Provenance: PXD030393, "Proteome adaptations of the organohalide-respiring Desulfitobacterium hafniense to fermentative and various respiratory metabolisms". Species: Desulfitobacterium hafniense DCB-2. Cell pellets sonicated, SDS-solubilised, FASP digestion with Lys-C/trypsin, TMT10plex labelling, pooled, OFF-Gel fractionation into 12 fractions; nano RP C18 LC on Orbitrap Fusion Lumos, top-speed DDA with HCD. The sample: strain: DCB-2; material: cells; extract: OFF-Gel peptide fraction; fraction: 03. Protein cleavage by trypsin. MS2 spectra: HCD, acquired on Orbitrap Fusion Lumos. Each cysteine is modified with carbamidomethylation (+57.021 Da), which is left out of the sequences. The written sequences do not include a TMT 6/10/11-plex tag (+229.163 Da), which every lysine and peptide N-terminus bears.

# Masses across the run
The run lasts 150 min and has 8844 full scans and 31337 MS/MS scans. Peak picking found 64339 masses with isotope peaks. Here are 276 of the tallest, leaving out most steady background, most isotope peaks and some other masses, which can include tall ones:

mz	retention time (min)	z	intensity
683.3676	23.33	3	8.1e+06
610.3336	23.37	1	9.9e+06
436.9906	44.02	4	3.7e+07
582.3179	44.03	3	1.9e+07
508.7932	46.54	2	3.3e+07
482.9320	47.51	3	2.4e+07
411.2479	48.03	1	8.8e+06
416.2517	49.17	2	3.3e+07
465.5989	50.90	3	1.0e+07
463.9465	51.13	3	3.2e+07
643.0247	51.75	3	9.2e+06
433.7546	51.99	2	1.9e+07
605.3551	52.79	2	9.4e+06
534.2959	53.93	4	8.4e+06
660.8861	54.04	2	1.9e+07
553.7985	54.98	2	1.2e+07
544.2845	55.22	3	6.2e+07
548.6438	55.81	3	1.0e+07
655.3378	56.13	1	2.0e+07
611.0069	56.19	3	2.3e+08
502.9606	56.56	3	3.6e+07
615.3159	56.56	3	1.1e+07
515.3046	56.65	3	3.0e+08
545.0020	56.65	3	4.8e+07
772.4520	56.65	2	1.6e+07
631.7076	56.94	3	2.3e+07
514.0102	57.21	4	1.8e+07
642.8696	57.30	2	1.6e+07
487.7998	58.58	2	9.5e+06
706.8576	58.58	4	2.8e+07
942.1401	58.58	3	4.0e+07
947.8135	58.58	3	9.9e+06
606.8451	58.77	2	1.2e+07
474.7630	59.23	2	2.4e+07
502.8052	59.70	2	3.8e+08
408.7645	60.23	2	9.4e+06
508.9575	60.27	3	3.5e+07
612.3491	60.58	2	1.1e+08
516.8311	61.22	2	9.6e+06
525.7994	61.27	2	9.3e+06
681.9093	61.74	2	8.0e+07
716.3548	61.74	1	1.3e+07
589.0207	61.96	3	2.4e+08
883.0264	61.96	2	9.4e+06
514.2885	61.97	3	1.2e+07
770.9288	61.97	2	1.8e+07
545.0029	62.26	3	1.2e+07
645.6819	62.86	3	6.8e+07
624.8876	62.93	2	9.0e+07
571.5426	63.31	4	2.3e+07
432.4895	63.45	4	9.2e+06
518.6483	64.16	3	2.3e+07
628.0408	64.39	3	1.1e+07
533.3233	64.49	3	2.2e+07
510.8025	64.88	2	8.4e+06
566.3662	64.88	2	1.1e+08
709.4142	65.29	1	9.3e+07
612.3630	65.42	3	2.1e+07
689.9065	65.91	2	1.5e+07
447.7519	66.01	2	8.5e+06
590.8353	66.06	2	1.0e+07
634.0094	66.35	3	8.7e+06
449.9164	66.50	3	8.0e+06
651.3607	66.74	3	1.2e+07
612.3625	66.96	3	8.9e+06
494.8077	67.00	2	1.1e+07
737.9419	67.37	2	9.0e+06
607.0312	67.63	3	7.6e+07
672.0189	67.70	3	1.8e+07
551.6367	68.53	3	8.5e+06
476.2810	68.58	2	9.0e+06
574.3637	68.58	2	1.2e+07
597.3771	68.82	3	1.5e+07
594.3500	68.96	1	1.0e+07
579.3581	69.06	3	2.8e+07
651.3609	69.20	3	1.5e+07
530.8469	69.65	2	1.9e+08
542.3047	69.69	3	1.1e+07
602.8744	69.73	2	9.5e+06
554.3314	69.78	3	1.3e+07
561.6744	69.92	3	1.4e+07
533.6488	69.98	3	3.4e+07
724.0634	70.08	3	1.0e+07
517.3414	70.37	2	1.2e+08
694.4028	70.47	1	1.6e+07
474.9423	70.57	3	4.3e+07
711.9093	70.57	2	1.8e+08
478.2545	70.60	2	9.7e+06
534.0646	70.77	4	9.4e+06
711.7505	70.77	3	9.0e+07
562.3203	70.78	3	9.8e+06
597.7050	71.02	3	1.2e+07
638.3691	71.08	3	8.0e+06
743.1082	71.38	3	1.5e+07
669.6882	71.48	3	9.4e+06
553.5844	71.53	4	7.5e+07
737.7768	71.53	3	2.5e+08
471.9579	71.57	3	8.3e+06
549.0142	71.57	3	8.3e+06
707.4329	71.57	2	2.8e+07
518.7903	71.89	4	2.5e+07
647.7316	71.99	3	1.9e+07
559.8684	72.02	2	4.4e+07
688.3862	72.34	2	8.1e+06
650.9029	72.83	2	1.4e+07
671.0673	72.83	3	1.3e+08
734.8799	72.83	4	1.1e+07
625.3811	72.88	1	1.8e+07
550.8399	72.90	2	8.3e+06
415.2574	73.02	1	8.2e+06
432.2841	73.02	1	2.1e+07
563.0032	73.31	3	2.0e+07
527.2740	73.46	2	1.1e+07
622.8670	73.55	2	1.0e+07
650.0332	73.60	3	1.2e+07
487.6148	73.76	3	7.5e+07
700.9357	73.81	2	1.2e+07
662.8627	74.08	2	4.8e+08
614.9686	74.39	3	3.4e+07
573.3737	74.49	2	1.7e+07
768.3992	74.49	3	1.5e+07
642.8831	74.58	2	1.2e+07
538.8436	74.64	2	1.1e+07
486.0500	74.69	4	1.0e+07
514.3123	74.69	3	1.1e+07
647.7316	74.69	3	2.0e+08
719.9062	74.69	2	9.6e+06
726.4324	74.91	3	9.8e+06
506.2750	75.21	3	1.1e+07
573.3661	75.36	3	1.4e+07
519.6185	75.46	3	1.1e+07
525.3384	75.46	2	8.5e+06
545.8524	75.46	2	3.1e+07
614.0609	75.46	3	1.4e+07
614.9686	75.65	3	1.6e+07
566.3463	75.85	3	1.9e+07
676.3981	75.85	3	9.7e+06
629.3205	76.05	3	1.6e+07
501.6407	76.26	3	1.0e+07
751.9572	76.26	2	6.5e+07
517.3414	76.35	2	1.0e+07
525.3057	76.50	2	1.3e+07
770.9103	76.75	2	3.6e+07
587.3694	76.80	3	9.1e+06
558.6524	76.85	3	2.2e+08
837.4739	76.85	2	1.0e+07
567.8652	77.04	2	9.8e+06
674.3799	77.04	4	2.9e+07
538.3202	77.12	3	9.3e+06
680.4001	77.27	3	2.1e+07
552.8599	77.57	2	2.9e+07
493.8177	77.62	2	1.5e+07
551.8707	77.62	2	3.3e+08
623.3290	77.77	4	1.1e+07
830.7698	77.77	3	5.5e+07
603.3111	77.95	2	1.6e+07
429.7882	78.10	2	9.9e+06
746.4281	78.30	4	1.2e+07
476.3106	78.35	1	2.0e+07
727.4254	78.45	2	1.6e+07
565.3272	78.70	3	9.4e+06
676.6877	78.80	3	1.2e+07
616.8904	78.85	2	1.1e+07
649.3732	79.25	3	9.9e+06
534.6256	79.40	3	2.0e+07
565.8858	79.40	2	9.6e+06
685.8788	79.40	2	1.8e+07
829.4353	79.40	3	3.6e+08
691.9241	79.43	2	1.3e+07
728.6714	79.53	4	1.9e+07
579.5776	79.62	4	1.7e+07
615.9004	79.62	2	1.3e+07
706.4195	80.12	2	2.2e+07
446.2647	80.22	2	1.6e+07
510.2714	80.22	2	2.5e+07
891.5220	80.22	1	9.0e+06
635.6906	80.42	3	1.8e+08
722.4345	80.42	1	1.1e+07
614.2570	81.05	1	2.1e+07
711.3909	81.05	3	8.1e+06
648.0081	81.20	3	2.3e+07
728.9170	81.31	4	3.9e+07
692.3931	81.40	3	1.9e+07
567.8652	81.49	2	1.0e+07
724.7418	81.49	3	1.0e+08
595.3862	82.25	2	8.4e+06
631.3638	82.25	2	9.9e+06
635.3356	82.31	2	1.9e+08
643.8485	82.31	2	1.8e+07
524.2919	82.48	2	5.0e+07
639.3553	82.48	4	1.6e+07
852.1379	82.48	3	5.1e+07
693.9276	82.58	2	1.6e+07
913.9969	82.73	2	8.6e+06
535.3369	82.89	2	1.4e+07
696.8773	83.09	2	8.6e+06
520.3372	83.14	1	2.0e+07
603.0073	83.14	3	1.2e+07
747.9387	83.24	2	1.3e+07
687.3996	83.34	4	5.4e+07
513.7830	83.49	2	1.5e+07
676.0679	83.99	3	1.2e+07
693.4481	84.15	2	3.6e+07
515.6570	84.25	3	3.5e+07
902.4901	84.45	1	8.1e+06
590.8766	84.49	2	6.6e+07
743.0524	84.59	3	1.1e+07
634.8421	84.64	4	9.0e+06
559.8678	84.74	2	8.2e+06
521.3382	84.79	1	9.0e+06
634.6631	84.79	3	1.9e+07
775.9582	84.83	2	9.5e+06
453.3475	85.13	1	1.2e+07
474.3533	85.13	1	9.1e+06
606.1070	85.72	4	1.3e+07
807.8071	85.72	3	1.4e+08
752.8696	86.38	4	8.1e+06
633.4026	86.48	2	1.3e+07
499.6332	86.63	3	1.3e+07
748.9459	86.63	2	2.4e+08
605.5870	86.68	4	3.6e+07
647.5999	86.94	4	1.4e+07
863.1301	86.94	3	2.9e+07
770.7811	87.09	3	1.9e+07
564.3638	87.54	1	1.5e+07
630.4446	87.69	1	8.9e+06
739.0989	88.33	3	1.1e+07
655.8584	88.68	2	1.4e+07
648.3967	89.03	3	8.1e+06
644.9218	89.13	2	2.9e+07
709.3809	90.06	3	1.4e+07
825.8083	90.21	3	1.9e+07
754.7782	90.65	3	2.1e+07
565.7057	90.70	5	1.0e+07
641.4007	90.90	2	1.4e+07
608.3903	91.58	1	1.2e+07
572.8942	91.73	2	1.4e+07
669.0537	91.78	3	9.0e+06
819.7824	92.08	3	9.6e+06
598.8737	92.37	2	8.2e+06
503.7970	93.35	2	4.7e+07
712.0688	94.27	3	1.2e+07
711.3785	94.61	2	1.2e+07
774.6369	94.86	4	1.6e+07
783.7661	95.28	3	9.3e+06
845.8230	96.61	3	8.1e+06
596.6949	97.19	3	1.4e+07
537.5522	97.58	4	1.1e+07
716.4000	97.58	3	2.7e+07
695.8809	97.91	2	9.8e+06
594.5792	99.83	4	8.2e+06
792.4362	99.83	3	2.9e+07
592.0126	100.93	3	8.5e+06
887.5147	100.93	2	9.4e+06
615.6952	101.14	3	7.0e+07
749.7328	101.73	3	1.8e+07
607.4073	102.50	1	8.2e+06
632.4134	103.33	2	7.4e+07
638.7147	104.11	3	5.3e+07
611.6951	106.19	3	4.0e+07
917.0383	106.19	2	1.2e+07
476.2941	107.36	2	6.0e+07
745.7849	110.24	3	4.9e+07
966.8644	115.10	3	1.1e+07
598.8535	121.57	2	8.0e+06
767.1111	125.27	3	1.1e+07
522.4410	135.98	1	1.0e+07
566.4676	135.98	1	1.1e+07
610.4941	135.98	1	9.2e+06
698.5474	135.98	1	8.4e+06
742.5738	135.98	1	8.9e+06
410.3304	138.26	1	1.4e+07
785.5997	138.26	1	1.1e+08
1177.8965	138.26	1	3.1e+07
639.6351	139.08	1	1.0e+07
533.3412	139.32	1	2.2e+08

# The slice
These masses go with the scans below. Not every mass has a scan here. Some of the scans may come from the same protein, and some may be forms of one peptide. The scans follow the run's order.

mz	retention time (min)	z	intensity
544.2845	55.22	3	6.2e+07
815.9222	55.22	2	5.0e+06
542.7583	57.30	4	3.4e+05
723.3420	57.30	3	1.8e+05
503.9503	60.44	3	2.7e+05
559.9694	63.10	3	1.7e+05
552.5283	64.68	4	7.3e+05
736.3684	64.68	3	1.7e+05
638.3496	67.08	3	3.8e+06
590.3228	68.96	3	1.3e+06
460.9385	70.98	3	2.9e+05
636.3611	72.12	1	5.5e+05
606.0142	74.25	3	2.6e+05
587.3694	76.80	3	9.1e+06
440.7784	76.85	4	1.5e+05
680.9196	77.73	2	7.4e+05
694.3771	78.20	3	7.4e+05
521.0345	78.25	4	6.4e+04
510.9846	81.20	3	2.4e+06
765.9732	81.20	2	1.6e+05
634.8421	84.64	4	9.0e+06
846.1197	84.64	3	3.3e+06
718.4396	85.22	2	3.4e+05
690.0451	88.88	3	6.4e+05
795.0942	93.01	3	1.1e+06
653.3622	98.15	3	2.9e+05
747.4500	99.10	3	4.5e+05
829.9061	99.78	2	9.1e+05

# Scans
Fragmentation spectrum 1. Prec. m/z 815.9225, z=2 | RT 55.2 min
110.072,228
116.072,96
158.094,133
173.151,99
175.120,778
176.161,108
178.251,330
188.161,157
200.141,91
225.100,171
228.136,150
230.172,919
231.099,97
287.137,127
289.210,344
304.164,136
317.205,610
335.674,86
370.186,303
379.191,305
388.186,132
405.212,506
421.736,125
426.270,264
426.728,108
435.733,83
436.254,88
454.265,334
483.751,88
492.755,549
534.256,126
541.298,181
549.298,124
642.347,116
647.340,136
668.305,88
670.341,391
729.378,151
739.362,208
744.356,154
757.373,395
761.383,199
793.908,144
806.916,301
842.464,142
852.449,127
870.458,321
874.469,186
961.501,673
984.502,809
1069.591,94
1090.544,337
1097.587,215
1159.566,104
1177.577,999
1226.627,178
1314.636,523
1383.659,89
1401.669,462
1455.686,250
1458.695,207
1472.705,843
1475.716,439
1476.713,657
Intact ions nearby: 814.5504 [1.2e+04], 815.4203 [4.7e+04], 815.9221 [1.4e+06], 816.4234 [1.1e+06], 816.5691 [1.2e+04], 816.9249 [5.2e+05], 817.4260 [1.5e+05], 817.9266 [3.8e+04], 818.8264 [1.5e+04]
Candidates, best first:
  SHSESINIETER, probability 99%
Assignments:
110.07  immonium H
158.09  y1-NH3
175.12  y1
200.14  int. IN-CO
225.10  int. HS
228.14  int. IN
230.17  cleaved tag
231.10  int. ET
287.14  y2-NH3
289.21  a1
304.16  y2
317.21  b1
388.19  y3-NH3
405.21  y3
426.27  a2
426.73  b6-H2O++
435.73  b6++
436.25  b2-H2O
454.27  b2
483.75  b7-H2O++
492.76  b7++
534.26  y4
541.30  b3
549.30  b8++
642.35  a4
647.34  y5
670.34  b4
729.38  a5
739.36  b5-H2O
744.36  y6-NH3
757.37  b5
761.38  y6
806.92  prec-H2O++
842.46  a6
852.45  b6-H2O
870.46  b6
874.47  y7
961.50  y8
984.50  b7
1069.59  a8
1090.54  y9
1097.59  b8
1159.57  y10-H2O
1177.58  y10
1226.63  b9
1314.64  y11

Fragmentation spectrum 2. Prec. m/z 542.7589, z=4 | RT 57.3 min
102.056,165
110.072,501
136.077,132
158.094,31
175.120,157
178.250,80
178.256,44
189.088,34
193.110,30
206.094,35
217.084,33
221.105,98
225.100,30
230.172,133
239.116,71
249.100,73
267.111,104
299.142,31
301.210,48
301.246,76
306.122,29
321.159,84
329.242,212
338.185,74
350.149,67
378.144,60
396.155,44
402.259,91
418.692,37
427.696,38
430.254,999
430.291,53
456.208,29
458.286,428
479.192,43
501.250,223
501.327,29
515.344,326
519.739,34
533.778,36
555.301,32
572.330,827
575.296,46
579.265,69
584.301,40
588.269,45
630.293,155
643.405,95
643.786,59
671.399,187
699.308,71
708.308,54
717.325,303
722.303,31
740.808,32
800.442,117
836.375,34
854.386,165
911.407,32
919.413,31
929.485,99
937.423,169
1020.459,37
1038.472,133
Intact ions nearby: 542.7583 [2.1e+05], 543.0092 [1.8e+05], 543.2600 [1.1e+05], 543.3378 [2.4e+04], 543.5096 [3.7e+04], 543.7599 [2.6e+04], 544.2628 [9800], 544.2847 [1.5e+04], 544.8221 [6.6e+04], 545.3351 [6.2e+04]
Candidates, best first:
  VENVEEHTM[Oxidation]HSEYYR, probability 99%
Assignments:
102.06  immonium E
110.07  immonium H
136.08  immonium Y
158.09  y1-NH3
175.12  y1
189.09  int. SE-CO
217.08  int. SE
221.11  int. HT-H2O
225.10  int. HS
230.17  cleaved tag
239.12  int. HT
249.10  int. EH-H2O
267.11  int. EH
301.25  a1
321.16  y2-NH3
329.24  b1
338.19  y2
378.14  int. EEH-H2O
396.16  int. EEH
418.69  y6-H2O++
427.70  y6++
430.29  a2
458.29  b2
501.25  y3
533.78  b7++
555.30  b3-NH3
572.33  b3
575.30  b8-H2O++
584.30  b8++
630.29  y4
643.41  a4
671.40  b4
717.33  y5
800.44  b5
836.38  y6-H2O
854.39  y6
929.49  b6
937.42  y7-CH4SO
1038.47  y8-CH4SO

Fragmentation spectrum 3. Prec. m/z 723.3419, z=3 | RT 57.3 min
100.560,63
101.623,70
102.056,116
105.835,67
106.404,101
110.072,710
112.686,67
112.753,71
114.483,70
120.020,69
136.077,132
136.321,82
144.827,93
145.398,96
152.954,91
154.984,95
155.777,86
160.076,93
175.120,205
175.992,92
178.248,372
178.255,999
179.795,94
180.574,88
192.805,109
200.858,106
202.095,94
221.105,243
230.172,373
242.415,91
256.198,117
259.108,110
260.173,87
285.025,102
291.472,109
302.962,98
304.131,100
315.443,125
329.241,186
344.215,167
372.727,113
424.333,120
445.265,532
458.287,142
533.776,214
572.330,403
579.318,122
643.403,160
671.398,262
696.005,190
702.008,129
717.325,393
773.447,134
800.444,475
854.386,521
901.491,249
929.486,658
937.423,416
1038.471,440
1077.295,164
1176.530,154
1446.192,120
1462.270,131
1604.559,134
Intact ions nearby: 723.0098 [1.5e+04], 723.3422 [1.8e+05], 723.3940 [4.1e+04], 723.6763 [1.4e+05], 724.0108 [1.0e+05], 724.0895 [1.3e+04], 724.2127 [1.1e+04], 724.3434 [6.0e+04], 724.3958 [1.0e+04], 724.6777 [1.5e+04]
Same neutral mass as scan 2, in a different charge state and at about the same time. Shared peaks include that scan's b3, b4, b5, b6, b7++, y1, y5 and y6.
Candidates, best first:
  VENVEEHTM[Oxidation]HSEYYR, probability 99%
Assignments:
102.06  immonium E
110.07  immonium H
136.08  immonium Y
175.12  y1
230.17  cleaved tag
329.24  b1
458.29  b2
533.78  b7++
572.33  b3
643.40  a4
671.40  b4
702.01  prec-CH4SO+++
717.33  y5
800.44  b5
854.39  y6
901.49  a6
929.49  b6
937.42  y7-CH4SO
1038.47  y8-CH4SO

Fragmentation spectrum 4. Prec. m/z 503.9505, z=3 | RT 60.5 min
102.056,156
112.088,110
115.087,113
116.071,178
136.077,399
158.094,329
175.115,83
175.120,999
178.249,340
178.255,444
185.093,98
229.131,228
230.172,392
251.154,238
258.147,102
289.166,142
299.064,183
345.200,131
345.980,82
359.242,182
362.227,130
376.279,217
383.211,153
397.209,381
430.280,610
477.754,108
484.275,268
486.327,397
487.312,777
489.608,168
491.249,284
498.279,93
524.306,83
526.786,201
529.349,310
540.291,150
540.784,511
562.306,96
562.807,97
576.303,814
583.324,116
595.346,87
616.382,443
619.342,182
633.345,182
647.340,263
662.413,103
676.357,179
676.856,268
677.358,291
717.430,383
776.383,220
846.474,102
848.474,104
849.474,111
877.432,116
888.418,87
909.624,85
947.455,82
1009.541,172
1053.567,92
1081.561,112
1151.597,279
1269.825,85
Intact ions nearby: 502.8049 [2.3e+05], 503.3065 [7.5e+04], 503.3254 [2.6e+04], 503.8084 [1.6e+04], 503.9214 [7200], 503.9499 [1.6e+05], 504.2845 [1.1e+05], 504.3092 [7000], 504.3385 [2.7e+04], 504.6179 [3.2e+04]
Candidates, best first:
  DRYETSVAIAR, probability 99%
Assignments:
102.06  immonium E
112.09  immonium R-NH3
136.08  immonium Y
158.09  y1-NH3
175.12  y1
229.13  y2-NH3
230.17  cleaved tag
251.15  b2++
258.15  int. SVA
345.20  b1
359.24  y3
397.21  b4++
430.28  y4
484.28  b2-NH3
491.25  b6++
498.28  prec-NH3+++
529.35  y5
540.78  b7++
576.30  b8++
583.32  y10++
616.38  y6
647.34  b3-NH3
717.43  y7
776.38  b4-NH3
846.47  y8
877.43  b5-NH3
1009.54  y9
1151.60  b8

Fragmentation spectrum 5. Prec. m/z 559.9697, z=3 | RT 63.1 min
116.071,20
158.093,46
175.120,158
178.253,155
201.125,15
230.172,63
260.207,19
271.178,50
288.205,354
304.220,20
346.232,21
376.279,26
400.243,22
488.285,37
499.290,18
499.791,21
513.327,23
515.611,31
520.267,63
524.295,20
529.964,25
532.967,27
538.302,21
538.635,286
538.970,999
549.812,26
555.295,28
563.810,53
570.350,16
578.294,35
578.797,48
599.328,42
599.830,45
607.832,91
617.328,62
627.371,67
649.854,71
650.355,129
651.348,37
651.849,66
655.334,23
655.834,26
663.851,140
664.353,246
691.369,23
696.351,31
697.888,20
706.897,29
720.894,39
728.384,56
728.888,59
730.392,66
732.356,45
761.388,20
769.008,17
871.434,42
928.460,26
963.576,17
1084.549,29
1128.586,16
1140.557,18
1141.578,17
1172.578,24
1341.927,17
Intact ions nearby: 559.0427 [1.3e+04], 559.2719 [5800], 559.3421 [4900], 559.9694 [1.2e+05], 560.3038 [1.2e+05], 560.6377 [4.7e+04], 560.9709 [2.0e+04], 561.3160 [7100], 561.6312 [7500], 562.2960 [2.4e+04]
Candidates, best first:
  M[Oxidation]SLGGVRDEAEIR, probability 99%
Assignments:
158.09  y1-NH3
175.12  y1
230.17  cleaved tag
271.18  y2-NH3
288.21  y2
400.24  b2-CH4SO
488.29  y4
513.33  b3-CH4SO
538.64  prec-CH4SO+++
570.35  b4-CH4SO
607.83  y11++
617.33  y5
627.37  b5-CH4SO
651.35  y12++
691.37  b5
732.36  y6
871.43  y7-NH3
1084.55  y10-NH3

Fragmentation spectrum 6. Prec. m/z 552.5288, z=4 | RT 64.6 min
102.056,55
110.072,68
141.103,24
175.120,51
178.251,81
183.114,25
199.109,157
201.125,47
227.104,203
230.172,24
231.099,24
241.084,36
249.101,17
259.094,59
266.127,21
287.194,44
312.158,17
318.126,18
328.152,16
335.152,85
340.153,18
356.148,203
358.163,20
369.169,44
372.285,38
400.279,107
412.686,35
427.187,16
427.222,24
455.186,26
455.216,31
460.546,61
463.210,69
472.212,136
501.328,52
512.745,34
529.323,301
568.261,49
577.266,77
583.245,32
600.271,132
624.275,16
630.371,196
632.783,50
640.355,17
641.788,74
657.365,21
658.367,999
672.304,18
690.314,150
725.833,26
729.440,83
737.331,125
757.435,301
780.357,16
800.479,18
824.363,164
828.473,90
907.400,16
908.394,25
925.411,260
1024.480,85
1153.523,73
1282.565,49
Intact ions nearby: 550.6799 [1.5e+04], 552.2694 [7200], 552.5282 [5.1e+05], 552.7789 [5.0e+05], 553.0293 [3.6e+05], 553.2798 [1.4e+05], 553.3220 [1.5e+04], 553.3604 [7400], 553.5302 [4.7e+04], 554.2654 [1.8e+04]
Candidates, best first:
  GLEEVAPEEVTSHQHCR, probability 99%
Assignments:
102.06  immonium E
110.07  immonium H
175.12  y1
183.11  int. VT-H2O
199.11  int. PE-CO
201.13  int. VT
227.10  int. PE
230.17  cleaved tag
231.10  int. EE-CO
241.08  int. EE-H2O
259.09  int. EE
266.13  int. HQ
287.19  b1
318.13  y2-NH3
335.15  y2
340.15  int. EEV-H2O
356.15  int. PEE
358.16  int. EEV
369.17  y5++
372.29  a2
400.28  b2
412.69  y6++
427.19  int. APEE
455.19  y3-NH3
455.22  int. PEEV
460.55  y11+++
463.21  y7++
472.21  y3
501.33  a3
512.75  y8++
529.32  b3
568.26  y9-H2O++
577.27  y9++
583.25  y4-NH3
600.27  y4
630.37  a4
632.78  y10-H2O++
640.36  b4-H2O
641.79  y10++
658.37  b4
690.31  y11++
725.83  y12++
729.44  a5
737.33  y5
757.44  b5
800.48  a6
824.36  y6
828.47  b6
907.40  y7-H2O
908.39  y7-NH3
925.41  y7
1024.48  y8
1153.52  y9
1282.57  y10

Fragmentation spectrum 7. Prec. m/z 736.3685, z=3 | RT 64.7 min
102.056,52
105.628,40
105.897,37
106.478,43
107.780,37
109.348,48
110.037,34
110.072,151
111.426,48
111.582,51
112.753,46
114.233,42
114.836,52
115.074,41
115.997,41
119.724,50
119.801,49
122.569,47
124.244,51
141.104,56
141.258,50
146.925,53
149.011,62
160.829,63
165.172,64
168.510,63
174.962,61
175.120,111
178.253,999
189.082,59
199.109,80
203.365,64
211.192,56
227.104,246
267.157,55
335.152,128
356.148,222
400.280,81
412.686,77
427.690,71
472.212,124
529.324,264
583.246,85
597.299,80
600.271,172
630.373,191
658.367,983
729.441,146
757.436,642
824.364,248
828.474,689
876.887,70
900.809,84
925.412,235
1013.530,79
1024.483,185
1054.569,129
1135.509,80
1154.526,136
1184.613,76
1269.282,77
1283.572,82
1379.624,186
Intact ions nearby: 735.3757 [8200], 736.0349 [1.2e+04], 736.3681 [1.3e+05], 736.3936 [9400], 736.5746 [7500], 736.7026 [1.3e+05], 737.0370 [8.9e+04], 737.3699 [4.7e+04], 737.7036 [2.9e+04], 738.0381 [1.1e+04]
Same neutral mass as scan 6, in a different charge state and at about the same time. Recurring here: that scan's y1, y2, y3, y4, y6, y6++, y7 and y8.
Candidates, best first:
  GLEEVAPEEVTSHQHCR, probability 99%
Assignments:
102.06  immonium E
110.07  immonium H
175.12  y1
199.11  int. PE-CO
227.10  int. PE
335.15  y2
356.15  int. PEE
400.28  b2
412.69  y6++
472.21  y3
529.32  b3
583.25  y4-NH3
600.27  y4
630.37  a4
658.37  b4
729.44  a5
757.44  b5
824.36  y6
828.47  b6
925.41  y7
1024.48  y8
1054.57  b8
1135.51  y9-H2O
1379.62  y11

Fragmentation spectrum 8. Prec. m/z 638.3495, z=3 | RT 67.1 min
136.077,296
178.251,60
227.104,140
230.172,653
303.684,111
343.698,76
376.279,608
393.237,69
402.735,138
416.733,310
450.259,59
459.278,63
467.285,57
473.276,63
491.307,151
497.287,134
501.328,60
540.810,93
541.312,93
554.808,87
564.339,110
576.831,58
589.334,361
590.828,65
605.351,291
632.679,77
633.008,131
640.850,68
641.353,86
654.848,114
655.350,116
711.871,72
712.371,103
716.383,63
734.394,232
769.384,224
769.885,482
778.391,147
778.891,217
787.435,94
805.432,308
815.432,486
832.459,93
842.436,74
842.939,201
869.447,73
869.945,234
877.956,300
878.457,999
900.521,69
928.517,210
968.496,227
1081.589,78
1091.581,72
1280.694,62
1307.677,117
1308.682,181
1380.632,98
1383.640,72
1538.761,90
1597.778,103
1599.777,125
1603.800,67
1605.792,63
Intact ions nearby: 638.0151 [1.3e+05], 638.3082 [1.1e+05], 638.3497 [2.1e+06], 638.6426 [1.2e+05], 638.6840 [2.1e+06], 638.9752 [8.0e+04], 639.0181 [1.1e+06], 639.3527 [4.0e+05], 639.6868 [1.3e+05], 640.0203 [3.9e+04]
Candidates, best first:
  YGRPEIYAENDK, probability 99%
Assignments:
136.08  immonium Y
227.10  int. PE
230.17  cleaved tag
303.68  b3++
343.70  b4-NH3++
376.28  y1
393.24  b1
416.73  b5++
450.26  b2
473.28  b6++
491.31  y2
554.81  b7++
589.33  b3-NH3
605.35  y3
632.68  prec-NH3+++
633.01  prec-NH3+++ isotope
654.85  b9++
655.35  b9++ isotope
711.87  b10++
712.37  b10++ isotope
716.38  y4-H2O
734.39  y4
769.38  b11++
805.43  y5
815.43  b5-NH3
832.46  b5
928.52  b6-NH3
968.50  y6
1081.59  y7
1091.58  b7-NH3
1280.69  a9
1307.68  y9
1308.68  b9

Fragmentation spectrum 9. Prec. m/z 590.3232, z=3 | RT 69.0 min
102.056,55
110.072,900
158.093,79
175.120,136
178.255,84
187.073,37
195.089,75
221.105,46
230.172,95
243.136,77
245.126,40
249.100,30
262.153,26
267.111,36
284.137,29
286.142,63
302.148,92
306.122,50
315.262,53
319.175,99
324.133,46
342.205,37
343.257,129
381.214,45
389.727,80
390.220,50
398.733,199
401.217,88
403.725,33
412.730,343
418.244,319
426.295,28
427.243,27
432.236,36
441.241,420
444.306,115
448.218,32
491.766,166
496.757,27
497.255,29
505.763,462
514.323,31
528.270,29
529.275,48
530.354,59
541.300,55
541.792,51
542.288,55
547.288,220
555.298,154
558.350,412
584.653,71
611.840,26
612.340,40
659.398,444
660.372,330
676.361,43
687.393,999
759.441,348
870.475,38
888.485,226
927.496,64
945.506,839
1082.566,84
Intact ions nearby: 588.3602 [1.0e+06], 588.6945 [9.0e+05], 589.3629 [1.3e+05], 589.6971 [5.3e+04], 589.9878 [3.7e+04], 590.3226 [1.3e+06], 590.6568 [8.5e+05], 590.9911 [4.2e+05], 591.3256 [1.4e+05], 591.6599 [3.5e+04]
Candidates, best first:
  ITNEHGEVLEVGSR, probability 99%
Assignments:
102.06  immonium E
110.07  immonium H
158.09  y1-NH3
175.12  y1
187.07  int. GE
195.09  int. HG
230.17  cleaved tag
243.14  int. LE
245.13  y2-NH3
249.10  int. EH-H2O
262.15  y2
267.11  int. EH
286.14  int. GEV
302.15  y3-NH3
306.12  int. EHG-H2O
315.26  a1
319.18  y3
324.13  int. EHG
342.21  int. EVL
343.26  b1
401.22  y4-NH3
403.73  b5-H2O++
412.73  b5++
418.24  y4
426.30  b2-H2O
432.24  b6-H2O++
441.24  b6++
444.31  b2
496.76  b7-H2O++
497.26  b7-H2O++ isotope
505.76  b7++
529.28  y5-H2O
530.35  a3
541.79  y10++
547.29  y5
555.30  b8++
558.35  b3
584.65  prec-NH3+++
611.84  b9++
659.40  a4
660.37  y6
676.36  b10++
687.39  b4
759.44  y7
870.48  y8-H2O
888.49  y8
927.50  y9-H2O
945.51  y9
1082.57  y10

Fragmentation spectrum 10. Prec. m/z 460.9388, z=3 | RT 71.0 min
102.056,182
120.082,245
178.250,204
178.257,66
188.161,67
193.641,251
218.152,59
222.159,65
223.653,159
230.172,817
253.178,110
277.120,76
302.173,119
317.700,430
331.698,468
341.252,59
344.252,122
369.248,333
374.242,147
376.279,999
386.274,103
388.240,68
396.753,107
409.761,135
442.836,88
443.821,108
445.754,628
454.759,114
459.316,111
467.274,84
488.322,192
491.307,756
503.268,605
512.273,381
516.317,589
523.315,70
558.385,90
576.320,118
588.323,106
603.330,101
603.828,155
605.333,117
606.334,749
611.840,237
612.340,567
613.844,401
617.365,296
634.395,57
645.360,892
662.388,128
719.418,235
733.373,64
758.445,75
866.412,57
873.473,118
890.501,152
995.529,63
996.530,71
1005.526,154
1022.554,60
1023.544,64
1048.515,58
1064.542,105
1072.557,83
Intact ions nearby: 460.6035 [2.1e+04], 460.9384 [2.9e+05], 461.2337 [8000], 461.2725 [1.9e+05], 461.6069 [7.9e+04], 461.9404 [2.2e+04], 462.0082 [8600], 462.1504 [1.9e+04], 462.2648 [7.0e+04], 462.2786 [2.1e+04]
Candidates, best first:
  RFELDDK, probability 98%
Assignments:
102.06  immonium E
120.08  immonium F
193.64  b1++
230.17  cleaved tag
277.12  int. FE
331.70  b3++
376.28  y1
386.27  b1
388.24  b4++
445.75  b5++
491.31  y2
503.27  b6++
516.32  b2-NH3
588.32  y3-H2O
606.33  y3
634.40  a3
645.36  b3-NH3
662.39  b3
719.42  y4
758.45  b4-NH3
873.47  b5-NH3
890.50  b5
995.53  y6
996.53  y6 isotope
1005.53  b6

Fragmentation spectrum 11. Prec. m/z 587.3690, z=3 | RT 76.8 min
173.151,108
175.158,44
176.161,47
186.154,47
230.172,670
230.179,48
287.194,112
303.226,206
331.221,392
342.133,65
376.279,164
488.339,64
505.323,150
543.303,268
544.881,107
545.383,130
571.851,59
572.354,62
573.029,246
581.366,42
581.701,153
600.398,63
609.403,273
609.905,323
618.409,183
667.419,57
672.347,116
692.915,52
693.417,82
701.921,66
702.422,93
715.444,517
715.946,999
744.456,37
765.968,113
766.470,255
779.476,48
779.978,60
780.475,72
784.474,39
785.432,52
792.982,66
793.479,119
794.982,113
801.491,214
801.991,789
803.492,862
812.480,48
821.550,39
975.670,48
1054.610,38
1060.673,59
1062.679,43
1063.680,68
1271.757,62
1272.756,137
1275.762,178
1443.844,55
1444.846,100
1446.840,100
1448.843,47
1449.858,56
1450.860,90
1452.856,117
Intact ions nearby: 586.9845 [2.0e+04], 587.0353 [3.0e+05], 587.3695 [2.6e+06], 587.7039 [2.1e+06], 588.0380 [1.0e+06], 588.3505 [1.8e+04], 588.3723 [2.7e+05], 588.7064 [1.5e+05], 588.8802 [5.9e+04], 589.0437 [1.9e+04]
Candidates, best first:
  TPDEIKLEK, probability 99%
Assignments:
230.17  cleaved tag
303.23  a1
331.22  b1
342.13  int. PDE
376.28  y1
488.34  y4++
505.32  y2
543.30  b3
544.88  y5++
545.38  y5++ isotope
571.85  b6++
572.35  b6++ isotope
581.37  prec-H2O+++
600.40  y3-H2O
609.40  y6++
609.91  y6++ isotope
618.41  y3
672.35  b4
692.92  b8++
693.42  b8++ isotope
715.44  y8++
785.43  b5
812.48  int. PDEIK
975.67  y4

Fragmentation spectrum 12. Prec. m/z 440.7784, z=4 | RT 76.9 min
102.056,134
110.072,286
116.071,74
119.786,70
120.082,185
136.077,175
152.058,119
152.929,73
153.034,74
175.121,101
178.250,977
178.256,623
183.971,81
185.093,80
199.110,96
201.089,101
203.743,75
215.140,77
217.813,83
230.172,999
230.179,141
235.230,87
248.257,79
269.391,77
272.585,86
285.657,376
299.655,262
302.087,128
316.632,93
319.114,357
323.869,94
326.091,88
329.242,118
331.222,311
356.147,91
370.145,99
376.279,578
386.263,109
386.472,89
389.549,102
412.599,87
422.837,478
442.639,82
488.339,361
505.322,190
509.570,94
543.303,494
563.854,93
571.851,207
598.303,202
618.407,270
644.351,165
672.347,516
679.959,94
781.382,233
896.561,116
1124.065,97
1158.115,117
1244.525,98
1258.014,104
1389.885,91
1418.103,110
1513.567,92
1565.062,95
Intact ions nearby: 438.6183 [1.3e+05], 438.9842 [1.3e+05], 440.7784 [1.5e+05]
Same neutral mass as scan 11, in a different charge state and at about the same time. Shared peaks include that scan's b1, b3, b4, b6++, y1, y2, y3 and y4++.
Candidates, best first:
  TPDEIKLEK, probability 99%
Assignments:
102.06  immonium E
230.17  cleaved tag
331.22  b1
376.28  y1
488.34  y4++
505.32  y2
543.30  b3
571.85  b6++
618.41  y3
644.35  a4
672.35  b4

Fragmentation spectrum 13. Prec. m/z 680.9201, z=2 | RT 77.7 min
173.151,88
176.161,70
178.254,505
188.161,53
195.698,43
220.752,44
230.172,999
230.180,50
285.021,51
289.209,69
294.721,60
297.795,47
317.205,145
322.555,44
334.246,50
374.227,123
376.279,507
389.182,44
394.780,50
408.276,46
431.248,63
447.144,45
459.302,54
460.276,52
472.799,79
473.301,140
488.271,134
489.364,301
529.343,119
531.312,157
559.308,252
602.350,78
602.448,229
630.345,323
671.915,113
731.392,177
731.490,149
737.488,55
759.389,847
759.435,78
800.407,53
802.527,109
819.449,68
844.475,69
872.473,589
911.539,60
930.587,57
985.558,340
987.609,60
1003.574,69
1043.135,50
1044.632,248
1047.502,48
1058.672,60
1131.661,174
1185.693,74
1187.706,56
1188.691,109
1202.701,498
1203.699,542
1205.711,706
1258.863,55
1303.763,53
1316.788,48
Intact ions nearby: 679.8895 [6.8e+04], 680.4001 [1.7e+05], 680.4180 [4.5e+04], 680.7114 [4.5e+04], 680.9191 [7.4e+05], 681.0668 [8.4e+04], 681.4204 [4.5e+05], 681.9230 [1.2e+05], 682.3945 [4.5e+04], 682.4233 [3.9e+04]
Candidates, best first: no peptide assigned

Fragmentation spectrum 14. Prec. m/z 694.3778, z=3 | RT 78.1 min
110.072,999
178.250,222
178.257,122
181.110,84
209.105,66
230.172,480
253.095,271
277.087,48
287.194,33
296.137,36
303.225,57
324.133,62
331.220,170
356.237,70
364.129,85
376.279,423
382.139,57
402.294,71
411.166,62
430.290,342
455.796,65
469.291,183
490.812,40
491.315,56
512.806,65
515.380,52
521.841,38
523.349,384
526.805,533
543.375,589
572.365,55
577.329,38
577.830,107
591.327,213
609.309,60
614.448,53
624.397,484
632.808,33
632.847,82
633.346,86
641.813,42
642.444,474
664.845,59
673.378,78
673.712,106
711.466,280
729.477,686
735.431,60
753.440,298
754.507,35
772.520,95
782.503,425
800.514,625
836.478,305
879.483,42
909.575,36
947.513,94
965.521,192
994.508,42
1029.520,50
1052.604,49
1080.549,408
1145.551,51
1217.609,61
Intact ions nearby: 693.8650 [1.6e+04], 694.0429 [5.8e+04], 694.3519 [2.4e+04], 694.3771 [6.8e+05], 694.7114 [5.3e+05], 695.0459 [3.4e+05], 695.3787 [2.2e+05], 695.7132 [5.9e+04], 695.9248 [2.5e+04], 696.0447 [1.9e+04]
Candidates, best first:
  TVLVSAHDEM[Oxidation]ETFK, probability 99%
Assignments:
110.07  immonium H
181.11  int. AH-CO
209.11  int. AH
230.17  cleaved tag
253.10  int. HD
277.09  int. EM[Oxidation]
296.14  int. SAH
303.23  a1
324.13  int. AHD
331.22  b1
364.13  int. HDE-H2O
376.28  y1
382.14  int. HDE
402.29  a2
411.17  int. SAHD
430.29  b2
469.29  b7++
515.38  a3
523.35  y2
526.81  b8++
543.38  b3
591.33  b9++
614.45  a4
624.40  y3
642.44  b4
664.85  b10++
711.47  b5-H2O
729.48  b5
735.43  y4-H2O
753.44  y4
772.52  a6
782.50  b6-H2O
800.51  b6
836.48  y5-CH4SO
965.52  y6-CH4SO
1029.52  y6
1052.60  b8
1080.55  y7-CH4SO
1217.61  y8-CH4SO

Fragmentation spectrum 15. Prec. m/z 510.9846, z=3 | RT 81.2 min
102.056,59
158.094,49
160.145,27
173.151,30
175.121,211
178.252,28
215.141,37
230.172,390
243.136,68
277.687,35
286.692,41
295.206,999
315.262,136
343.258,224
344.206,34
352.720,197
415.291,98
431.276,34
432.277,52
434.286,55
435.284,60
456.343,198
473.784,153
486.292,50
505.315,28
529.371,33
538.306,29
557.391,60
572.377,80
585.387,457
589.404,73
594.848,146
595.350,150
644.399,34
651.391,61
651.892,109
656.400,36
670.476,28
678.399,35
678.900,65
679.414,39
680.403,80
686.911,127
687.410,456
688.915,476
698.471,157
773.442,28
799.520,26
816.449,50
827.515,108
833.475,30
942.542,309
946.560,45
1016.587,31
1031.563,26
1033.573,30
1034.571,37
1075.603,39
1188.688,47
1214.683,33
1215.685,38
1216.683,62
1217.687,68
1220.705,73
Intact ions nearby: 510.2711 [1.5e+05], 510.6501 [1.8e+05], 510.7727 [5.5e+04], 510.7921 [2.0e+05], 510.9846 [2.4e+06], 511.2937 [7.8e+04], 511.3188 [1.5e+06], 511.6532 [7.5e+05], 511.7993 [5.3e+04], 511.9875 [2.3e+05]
Candidates, best first:
  ILELEDGKR, probability 99%
Assignments:
102.06  immonium E
158.09  y1-NH3
175.12  y1
215.14  int. LE-CO
230.17  cleaved tag
243.14  int. LE
286.69  y3-NH3++
295.21  y3++
315.26  a1
343.26  b1
344.21  y4-NH3++
352.72  y4++
415.29  int. GK
456.34  b2
473.78  y6++
538.31  y7++
557.39  a3
572.38  y3-NH3
585.39  b3
589.40  y3
594.85  y8++
595.35  y8++ isotope
670.48  a4
687.41  y4-NH3
698.47  b4
799.52  a5
816.45  y5-NH3
827.52  b5
833.48  y5
942.54  b6
946.56  y6
1075.60  y7
1188.69  y8

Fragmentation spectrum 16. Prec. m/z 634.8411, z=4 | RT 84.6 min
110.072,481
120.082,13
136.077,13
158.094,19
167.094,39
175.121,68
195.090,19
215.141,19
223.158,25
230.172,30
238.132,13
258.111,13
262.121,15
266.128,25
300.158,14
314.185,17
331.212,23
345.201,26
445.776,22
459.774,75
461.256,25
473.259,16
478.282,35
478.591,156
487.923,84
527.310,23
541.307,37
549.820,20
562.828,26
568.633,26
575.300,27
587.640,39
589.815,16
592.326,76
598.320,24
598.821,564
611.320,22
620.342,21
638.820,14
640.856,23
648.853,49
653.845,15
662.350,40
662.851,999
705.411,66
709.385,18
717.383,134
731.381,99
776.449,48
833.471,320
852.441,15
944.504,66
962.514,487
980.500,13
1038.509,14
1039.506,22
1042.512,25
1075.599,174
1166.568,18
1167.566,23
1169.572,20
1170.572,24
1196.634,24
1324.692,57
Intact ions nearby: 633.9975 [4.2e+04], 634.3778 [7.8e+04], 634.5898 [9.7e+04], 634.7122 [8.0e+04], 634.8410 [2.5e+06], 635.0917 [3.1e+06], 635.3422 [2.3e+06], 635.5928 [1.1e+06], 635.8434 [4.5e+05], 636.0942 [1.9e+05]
Candidates, best first:
  DKSEYDAGHIEGALNFGVR, probability 99%
Assignments:
110.07  immonium H
120.08  immonium F
136.08  immonium Y
158.09  y1-NH3
167.09  int. GH-CO
175.12  y1
195.09  int. GH
230.17  cleaved tag
258.11  int. EGA
262.12  int. NF
266.13  int. AGH
300.16  int. IEG
314.19  y3-NH3
331.21  y3
345.20  b1
459.77  b4++
461.26  y4-NH3
478.28  y4
487.92  b9+++
541.31  b5++
568.63  b11+++
575.30  y5-NH3
587.64  b12+++
589.82  b6-H2O++
592.33  y5
598.32  y11-NH3++
598.82  b6++
611.32  b13+++
653.85  b8-H2O++
662.35  y13-NH3++
662.85  b8++
705.41  y6
731.38  b9++
776.45  y7
833.47  y8
852.44  b11++
944.50  y9-H2O
962.51  y9
1075.60  y10
1196.63  b6
1324.69  b8

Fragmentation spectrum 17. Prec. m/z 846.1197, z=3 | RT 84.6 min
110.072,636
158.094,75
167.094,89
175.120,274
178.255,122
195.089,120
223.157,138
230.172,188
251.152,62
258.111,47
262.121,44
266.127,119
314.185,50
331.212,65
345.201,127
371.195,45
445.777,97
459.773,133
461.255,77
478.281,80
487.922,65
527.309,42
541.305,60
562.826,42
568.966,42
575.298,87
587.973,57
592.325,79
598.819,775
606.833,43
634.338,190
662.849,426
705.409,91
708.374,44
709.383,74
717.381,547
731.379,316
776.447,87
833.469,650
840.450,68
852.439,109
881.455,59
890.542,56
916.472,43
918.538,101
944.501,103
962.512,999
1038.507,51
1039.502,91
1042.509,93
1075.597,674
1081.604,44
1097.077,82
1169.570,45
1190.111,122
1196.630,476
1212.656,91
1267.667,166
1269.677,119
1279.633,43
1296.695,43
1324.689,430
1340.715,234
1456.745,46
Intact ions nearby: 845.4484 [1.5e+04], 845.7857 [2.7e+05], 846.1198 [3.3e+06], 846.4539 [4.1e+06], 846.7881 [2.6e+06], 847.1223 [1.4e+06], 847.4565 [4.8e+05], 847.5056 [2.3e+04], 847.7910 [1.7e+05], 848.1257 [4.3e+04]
Same neutral mass as scan 16, in a different charge state and at about the same time. The peaks in common include scan 16's y3, y4, y5, y6, y7, y8, y9 and y10.
Candidates, best first:
  DKSEYDAGHIEGALNFGVR, probability 99%
Assignments:
110.07  immonium H
158.09  y1-NH3
167.09  int. GH-CO
175.12  y1
195.09  int. GH
223.16  int. HI-CO
230.17  cleaved tag
251.15  int. HI
258.11  int. EGA
262.12  int. NF
266.13  int. AGH
314.19  y3-NH3
331.21  y3
345.20  b1
371.20  int. IEGA
459.77  b4++
461.26  y4-NH3
478.28  y4
541.31  b5++
575.30  y5-NH3
592.33  y5
598.82  b6++
606.83  y11++
634.34  b7++
662.85  b8++
705.41  y6
731.38  b9++
776.45  y7
833.47  y8
840.45  prec-NH3+++
852.44  b11++
890.54  a4
916.47  b13++
918.54  b4
944.50  y9-H2O
962.51  y9
1075.60  y10
1081.60  b5
1196.63  b6
1212.66  y11
1267.67  b7
1269.68  y12
1296.70  a8
1324.69  b8
1340.72  y13

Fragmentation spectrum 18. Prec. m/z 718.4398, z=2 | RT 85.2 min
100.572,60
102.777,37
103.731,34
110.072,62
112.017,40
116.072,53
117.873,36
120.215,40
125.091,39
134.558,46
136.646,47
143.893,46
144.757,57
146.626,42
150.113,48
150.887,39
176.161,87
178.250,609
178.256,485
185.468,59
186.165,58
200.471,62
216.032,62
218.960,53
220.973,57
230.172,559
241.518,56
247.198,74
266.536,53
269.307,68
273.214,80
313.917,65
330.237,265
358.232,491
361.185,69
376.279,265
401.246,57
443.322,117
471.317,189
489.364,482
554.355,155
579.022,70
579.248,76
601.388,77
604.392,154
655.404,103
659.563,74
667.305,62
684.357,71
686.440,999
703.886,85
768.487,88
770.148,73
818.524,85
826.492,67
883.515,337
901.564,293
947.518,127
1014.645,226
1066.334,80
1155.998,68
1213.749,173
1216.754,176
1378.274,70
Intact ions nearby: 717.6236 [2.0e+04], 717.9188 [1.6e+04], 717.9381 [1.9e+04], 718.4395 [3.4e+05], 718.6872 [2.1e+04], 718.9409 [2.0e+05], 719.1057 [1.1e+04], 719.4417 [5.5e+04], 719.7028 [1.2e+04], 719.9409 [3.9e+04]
Candidates, best first:
  QLM[Oxidation]TIDIK, probability 99%
Assignments:
230.17  cleaved tag
330.24  a1
358.23  b1
376.28  y1
443.32  a2
471.32  b2
489.36  y2
554.36  b3-CH4SO
604.39  y3
655.40  b4-CH4SO
686.44  prec-CH4SO++
768.49  b5-CH4SO
818.52  y5
883.52  b6-CH4SO
901.56  y6-CH4SO
947.52  b6
1014.65  y7-CH4SO

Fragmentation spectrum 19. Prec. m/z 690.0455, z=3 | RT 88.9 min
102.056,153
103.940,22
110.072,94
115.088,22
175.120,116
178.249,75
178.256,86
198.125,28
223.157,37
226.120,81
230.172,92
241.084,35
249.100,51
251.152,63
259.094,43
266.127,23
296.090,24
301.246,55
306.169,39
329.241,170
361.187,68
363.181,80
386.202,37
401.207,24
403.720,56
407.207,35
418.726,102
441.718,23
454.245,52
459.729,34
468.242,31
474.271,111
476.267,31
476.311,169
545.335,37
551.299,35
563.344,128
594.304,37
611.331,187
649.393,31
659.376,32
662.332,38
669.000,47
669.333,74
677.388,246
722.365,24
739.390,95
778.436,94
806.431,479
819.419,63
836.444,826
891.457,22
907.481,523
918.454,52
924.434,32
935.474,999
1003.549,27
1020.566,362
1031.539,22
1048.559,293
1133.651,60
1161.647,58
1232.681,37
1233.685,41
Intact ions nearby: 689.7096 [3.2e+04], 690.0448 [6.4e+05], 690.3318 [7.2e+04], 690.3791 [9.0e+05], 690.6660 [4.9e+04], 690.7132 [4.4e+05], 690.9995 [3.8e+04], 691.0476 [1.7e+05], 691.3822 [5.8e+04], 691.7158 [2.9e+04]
Candidates, best first:
  VFSNEEILAPQHLGER, probability 99%
Assignments:
102.06  immonium E
110.07  immonium H
175.12  y1
198.13  int. PQ-CO
223.16  int. HL-CO
226.12  int. PQ
230.17  cleaved tag
241.08  int. EE-H2O
251.15  int. HL
259.09  int. EE
266.13  int. QH
301.25  a1
306.17  y5++
329.24  b1
361.19  y3
363.18  int. PQH
418.73  y7++
454.25  y8++
474.27  y4
476.27  int. PQHL
476.31  b2
545.34  b3-H2O
563.34  b3
594.30  y5-NH3
611.33  y5
649.39  a4
659.38  b4-H2O
662.33  int. PQHLGE
677.39  b4
722.37  y6-NH3
739.39  y6
778.44  a5
806.43  b5
819.42  y7-NH3
836.44  y7
907.48  y8
918.45  b6-NH3
935.47  b6
1003.55  y9-NH3
1020.57  y9
1031.54  b7-NH3
1048.56  b7
1133.65  y10
1161.65  b8
1232.68  b9
1233.69  b9 isotope

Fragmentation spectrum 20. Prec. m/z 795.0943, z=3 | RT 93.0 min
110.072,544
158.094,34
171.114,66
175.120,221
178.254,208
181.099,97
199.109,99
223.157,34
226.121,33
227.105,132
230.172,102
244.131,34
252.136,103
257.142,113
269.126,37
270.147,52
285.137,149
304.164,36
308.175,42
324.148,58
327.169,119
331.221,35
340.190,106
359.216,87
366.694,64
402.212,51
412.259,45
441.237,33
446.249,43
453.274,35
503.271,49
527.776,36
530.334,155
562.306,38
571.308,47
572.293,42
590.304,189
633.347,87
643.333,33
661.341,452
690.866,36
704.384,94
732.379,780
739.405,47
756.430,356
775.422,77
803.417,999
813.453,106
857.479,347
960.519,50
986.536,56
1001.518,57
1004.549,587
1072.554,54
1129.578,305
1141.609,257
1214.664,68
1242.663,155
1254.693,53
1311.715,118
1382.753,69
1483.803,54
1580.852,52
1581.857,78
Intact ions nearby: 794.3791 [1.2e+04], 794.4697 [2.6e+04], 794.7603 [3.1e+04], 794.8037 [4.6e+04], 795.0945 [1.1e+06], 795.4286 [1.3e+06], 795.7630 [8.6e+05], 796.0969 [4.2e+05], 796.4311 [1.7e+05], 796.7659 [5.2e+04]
Candidates, best first:
  ESGSAAAPTAGLHFTPELLER, probability 99%
Assignments:
110.07  immonium H
158.09  y1-NH3
171.11  int. GL
175.12  y1
181.10  int. PT-H2O
199.11  int. PT
227.11  int. PE
230.17  cleaved tag
252.14  int. APT-H2O
257.14  int. HF-CO
270.15  int. APT
285.14  int. HF
304.16  y2
308.18  int. GLH
327.17  int. PTAG
331.22  a1
340.19  int. PEL
359.22  b1
441.24  int. TPEL
446.25  b2
453.27  int. PELL
503.27  b3
530.33  y4
562.31  y9-H2O++
571.31  y9++
572.29  b4-H2O
590.30  b4
633.35  a5
643.33  b5-H2O
661.34  b5
704.38  a6
732.38  b6
739.41  y6-NH3
756.43  y6
775.42  a7
803.42  b7
857.48  y7
960.52  y19-H2O++
986.54  y8-H2O
1001.52  b9
1004.55  y8
1072.55  b10
1129.58  b11
1141.61  y9
1214.66  a12
1242.66  b12
1254.69  y10
1311.72  y11
1382.75  y12
1483.80  y13
1580.85  y14
1581.86  y14 isotope

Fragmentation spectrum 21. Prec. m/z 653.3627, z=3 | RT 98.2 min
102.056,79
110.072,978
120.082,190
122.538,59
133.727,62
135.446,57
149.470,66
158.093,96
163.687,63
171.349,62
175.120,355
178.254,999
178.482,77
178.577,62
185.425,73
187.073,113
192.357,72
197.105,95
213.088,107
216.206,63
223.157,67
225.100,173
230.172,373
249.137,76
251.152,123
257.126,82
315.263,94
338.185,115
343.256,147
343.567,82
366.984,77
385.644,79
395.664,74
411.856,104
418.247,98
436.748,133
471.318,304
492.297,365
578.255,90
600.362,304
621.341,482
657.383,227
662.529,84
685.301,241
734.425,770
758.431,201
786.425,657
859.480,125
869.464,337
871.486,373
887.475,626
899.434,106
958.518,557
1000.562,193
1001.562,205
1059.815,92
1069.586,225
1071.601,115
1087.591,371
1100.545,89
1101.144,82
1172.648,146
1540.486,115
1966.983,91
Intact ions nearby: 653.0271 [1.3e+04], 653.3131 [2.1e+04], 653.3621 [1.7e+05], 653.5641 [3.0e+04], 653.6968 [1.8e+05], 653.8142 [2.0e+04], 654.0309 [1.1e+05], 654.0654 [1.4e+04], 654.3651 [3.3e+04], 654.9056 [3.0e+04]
Candidates, best first:
  LQEGETLSHLEGFIR, probability 99%
Assignments:
102.06  immonium E
110.07  immonium H
120.08  immonium F
158.09  y1-NH3
175.12  y1
187.07  int. EG
197.11  int. SH-CO
223.16  int. HL-CO
225.10  int. SH
230.17  cleaved tag
251.15  int. HL
315.26  a1
338.19  int. LSH
343.26  b1
418.25  y3-NH3
471.32  b2
492.30  y4
600.36  b3
621.34  y5
657.38  b4
734.43  y6
758.43  a5
786.43  b5
859.48  a6
869.46  b6-H2O
871.49  y7
887.48  b6
958.52  y8
1000.56  b7
1001.56  b7 isotope
1069.59  b8-H2O
1071.60  y9
1087.59  b8
1172.65  y10

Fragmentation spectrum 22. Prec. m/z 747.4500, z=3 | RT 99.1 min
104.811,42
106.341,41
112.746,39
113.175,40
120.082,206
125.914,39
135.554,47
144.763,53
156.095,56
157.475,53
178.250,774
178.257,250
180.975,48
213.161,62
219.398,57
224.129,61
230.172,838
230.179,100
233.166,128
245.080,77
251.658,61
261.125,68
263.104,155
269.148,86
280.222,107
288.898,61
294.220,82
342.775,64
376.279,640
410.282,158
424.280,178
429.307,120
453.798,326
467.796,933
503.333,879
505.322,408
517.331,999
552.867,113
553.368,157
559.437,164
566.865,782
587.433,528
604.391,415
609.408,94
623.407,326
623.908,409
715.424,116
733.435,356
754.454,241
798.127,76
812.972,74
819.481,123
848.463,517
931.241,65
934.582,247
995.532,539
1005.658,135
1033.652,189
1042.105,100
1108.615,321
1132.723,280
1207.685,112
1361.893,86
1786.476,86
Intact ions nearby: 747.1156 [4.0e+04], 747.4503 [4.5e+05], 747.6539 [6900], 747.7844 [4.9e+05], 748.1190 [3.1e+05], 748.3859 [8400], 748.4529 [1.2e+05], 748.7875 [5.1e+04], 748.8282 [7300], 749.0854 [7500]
Candidates, best first:
  KPYSVVLFDEVEK, probability 99%
Assignments:
120.08  immonium F
213.16  int. VL
230.17  cleaved tag
245.08  int. DE
261.13  int. PY
263.10  int. FD
294.22  b1++
376.28  y1
424.28  b3++
467.80  b4++
505.32  y2
517.33  b5++
559.44  a1
566.87  b6++
587.43  b1
604.39  y3
623.41  b7++
623.91  b7++ isotope
715.42  y4-H2O
733.44  y4
754.45  b9++
848.46  y5
934.58  b4
995.53  y6
1005.66  a5
1033.65  b5
1108.62  y7
1132.72  b6
1207.69  y8

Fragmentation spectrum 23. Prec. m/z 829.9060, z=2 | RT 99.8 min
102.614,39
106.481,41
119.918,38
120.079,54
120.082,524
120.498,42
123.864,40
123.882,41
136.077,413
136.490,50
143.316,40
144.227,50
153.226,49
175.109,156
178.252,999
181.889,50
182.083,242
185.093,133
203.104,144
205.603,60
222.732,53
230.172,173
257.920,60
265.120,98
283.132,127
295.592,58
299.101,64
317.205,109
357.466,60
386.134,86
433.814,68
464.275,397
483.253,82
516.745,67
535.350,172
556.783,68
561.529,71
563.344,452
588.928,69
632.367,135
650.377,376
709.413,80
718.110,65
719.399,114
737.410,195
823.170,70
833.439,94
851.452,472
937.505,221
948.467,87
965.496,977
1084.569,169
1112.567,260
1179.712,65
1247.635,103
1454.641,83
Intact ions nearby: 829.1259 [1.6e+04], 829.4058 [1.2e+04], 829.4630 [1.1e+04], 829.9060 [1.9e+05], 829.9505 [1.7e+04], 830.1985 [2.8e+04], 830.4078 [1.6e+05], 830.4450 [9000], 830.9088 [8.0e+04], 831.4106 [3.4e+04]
Candidates, best first:
  SFVSSNNFYTTY, probability 99%
Assignments:
120.08  immonium F
136.08  immonium Y
175.11  int. TT-CO
182.08  y1
185.09  int. TT-H2O
203.10  int. TT
230.17  cleaved tag
265.12  y2-H2O
283.13  y2
317.21  b1
464.28  b2
535.35  a3
563.34  b3
632.37  b4-H2O
650.38  b4
709.41  a5
719.40  b5-H2O
737.41  b5
833.44  b6-H2O
851.45  b6
937.51  a7
948.47  b7-NH3
965.50  b7
1084.57  a8
1112.57  b8

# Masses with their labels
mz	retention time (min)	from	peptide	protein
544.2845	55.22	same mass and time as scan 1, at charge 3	SHSESINIETER	asd
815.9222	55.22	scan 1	SHSESINIETER	asd
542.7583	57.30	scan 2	VENVEEHTM[Oxidation]HSEYYR	queA
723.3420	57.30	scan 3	VENVEEHTM[Oxidation]HSEYYR	queA
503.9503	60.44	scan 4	DRYETSVAIAR	Ig domain protein group 2 domain protein (B8FWI0)
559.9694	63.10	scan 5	M[Oxidation]SLGGVRDEAEIR	lon
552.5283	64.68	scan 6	GLEEVAPEEVTSHQHCR	Methyl-accepting chemotaxis sensory transducer (B8FVN3)
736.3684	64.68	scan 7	GLEEVAPEEVTSHQHCR	Methyl-accepting chemotaxis sensory transducer (B8FVN3)
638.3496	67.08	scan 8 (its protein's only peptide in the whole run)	YGRPEIYAENDK	Putative restriction endonuclease domain-containing protein (B8FZA6) (rests on one peptide)
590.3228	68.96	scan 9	ITNEHGEVLEVGSR	Putative zinc-finger domain-containing protein (B8G1D3)
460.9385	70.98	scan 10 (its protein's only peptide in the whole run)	RFELDDK	ABC transporter related (B8G2K1) (rests on one peptide)
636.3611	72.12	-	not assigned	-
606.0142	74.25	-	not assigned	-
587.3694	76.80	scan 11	TPDEIKLEK	Rhodanese domain protein (B8FP40)
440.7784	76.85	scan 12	TPDEIKLEK	Rhodanese domain protein (B8FP40)
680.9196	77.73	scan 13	not assigned	-
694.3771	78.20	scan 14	TVLVSAHDEM[Oxidation]ETFK	clpB
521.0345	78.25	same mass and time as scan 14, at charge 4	TVLVSAHDEM[Oxidation]ETFK	clpB
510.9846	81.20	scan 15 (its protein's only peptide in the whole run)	ILELEDGKR	fabZ (rests on one peptide)
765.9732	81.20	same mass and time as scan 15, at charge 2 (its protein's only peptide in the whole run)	ILELEDGKR	fabZ (rests on one peptide)
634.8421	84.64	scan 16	DKSEYDAGHIEGALNFGVR	Rhodanese domain protein (B8FP40)
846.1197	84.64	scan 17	DKSEYDAGHIEGALNFGVR	Rhodanese domain protein (B8FP40)
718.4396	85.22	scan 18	QLM[Oxidation]TIDIK	mtaD
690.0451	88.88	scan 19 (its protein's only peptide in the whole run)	VFSNEEILAPQHLGER	glgC (rests on one peptide)
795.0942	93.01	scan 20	ESGSAAAPTAGLHFTPELLER	queA
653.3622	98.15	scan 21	LQEGETLSHLEGFIR	Putative zinc-finger domain-containing protein (B8G1D3)
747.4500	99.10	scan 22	KPYSVVLFDEVEK	clpB
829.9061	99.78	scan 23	SFVSSNNFYTTY	Ig domain protein group 2 domain protein (B8FWI0)

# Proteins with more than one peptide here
- Scans 2, 3 and 20: 2 peptides of S-adenosylmethionine:tRNA ribosyltransferase-isomerase (queA, B8FQV3). These scans cover residues 171-191 and 216-230 of its 341 residues.
- Scans 4 and 23: 2 peptides of Ig domain protein group 2 domain protein (Dhaf_4476, B8FWI0). These scans cover residues 383-393 and 441-452 of its 570 residues.
- Scans 9 and 21: 2 peptides of Putative zinc-finger domain-containing protein (Dhaf_3163, B8G1D3). These scans cover residues 314-328 and 464-477 of its 525 residues.
- Scans 11, 12, 16 and 17: 2 peptides of Rhodanese domain protein (Dhaf_1513, B8FP40). These scans cover residues 93-101 and 212-230 of its 298 residues.
- Scans 14 and 22: 2 peptides of Chaperone protein ClpB (clpB, B8FXB9). These scans cover residues 91-104 and 672-684 of its 864 residues.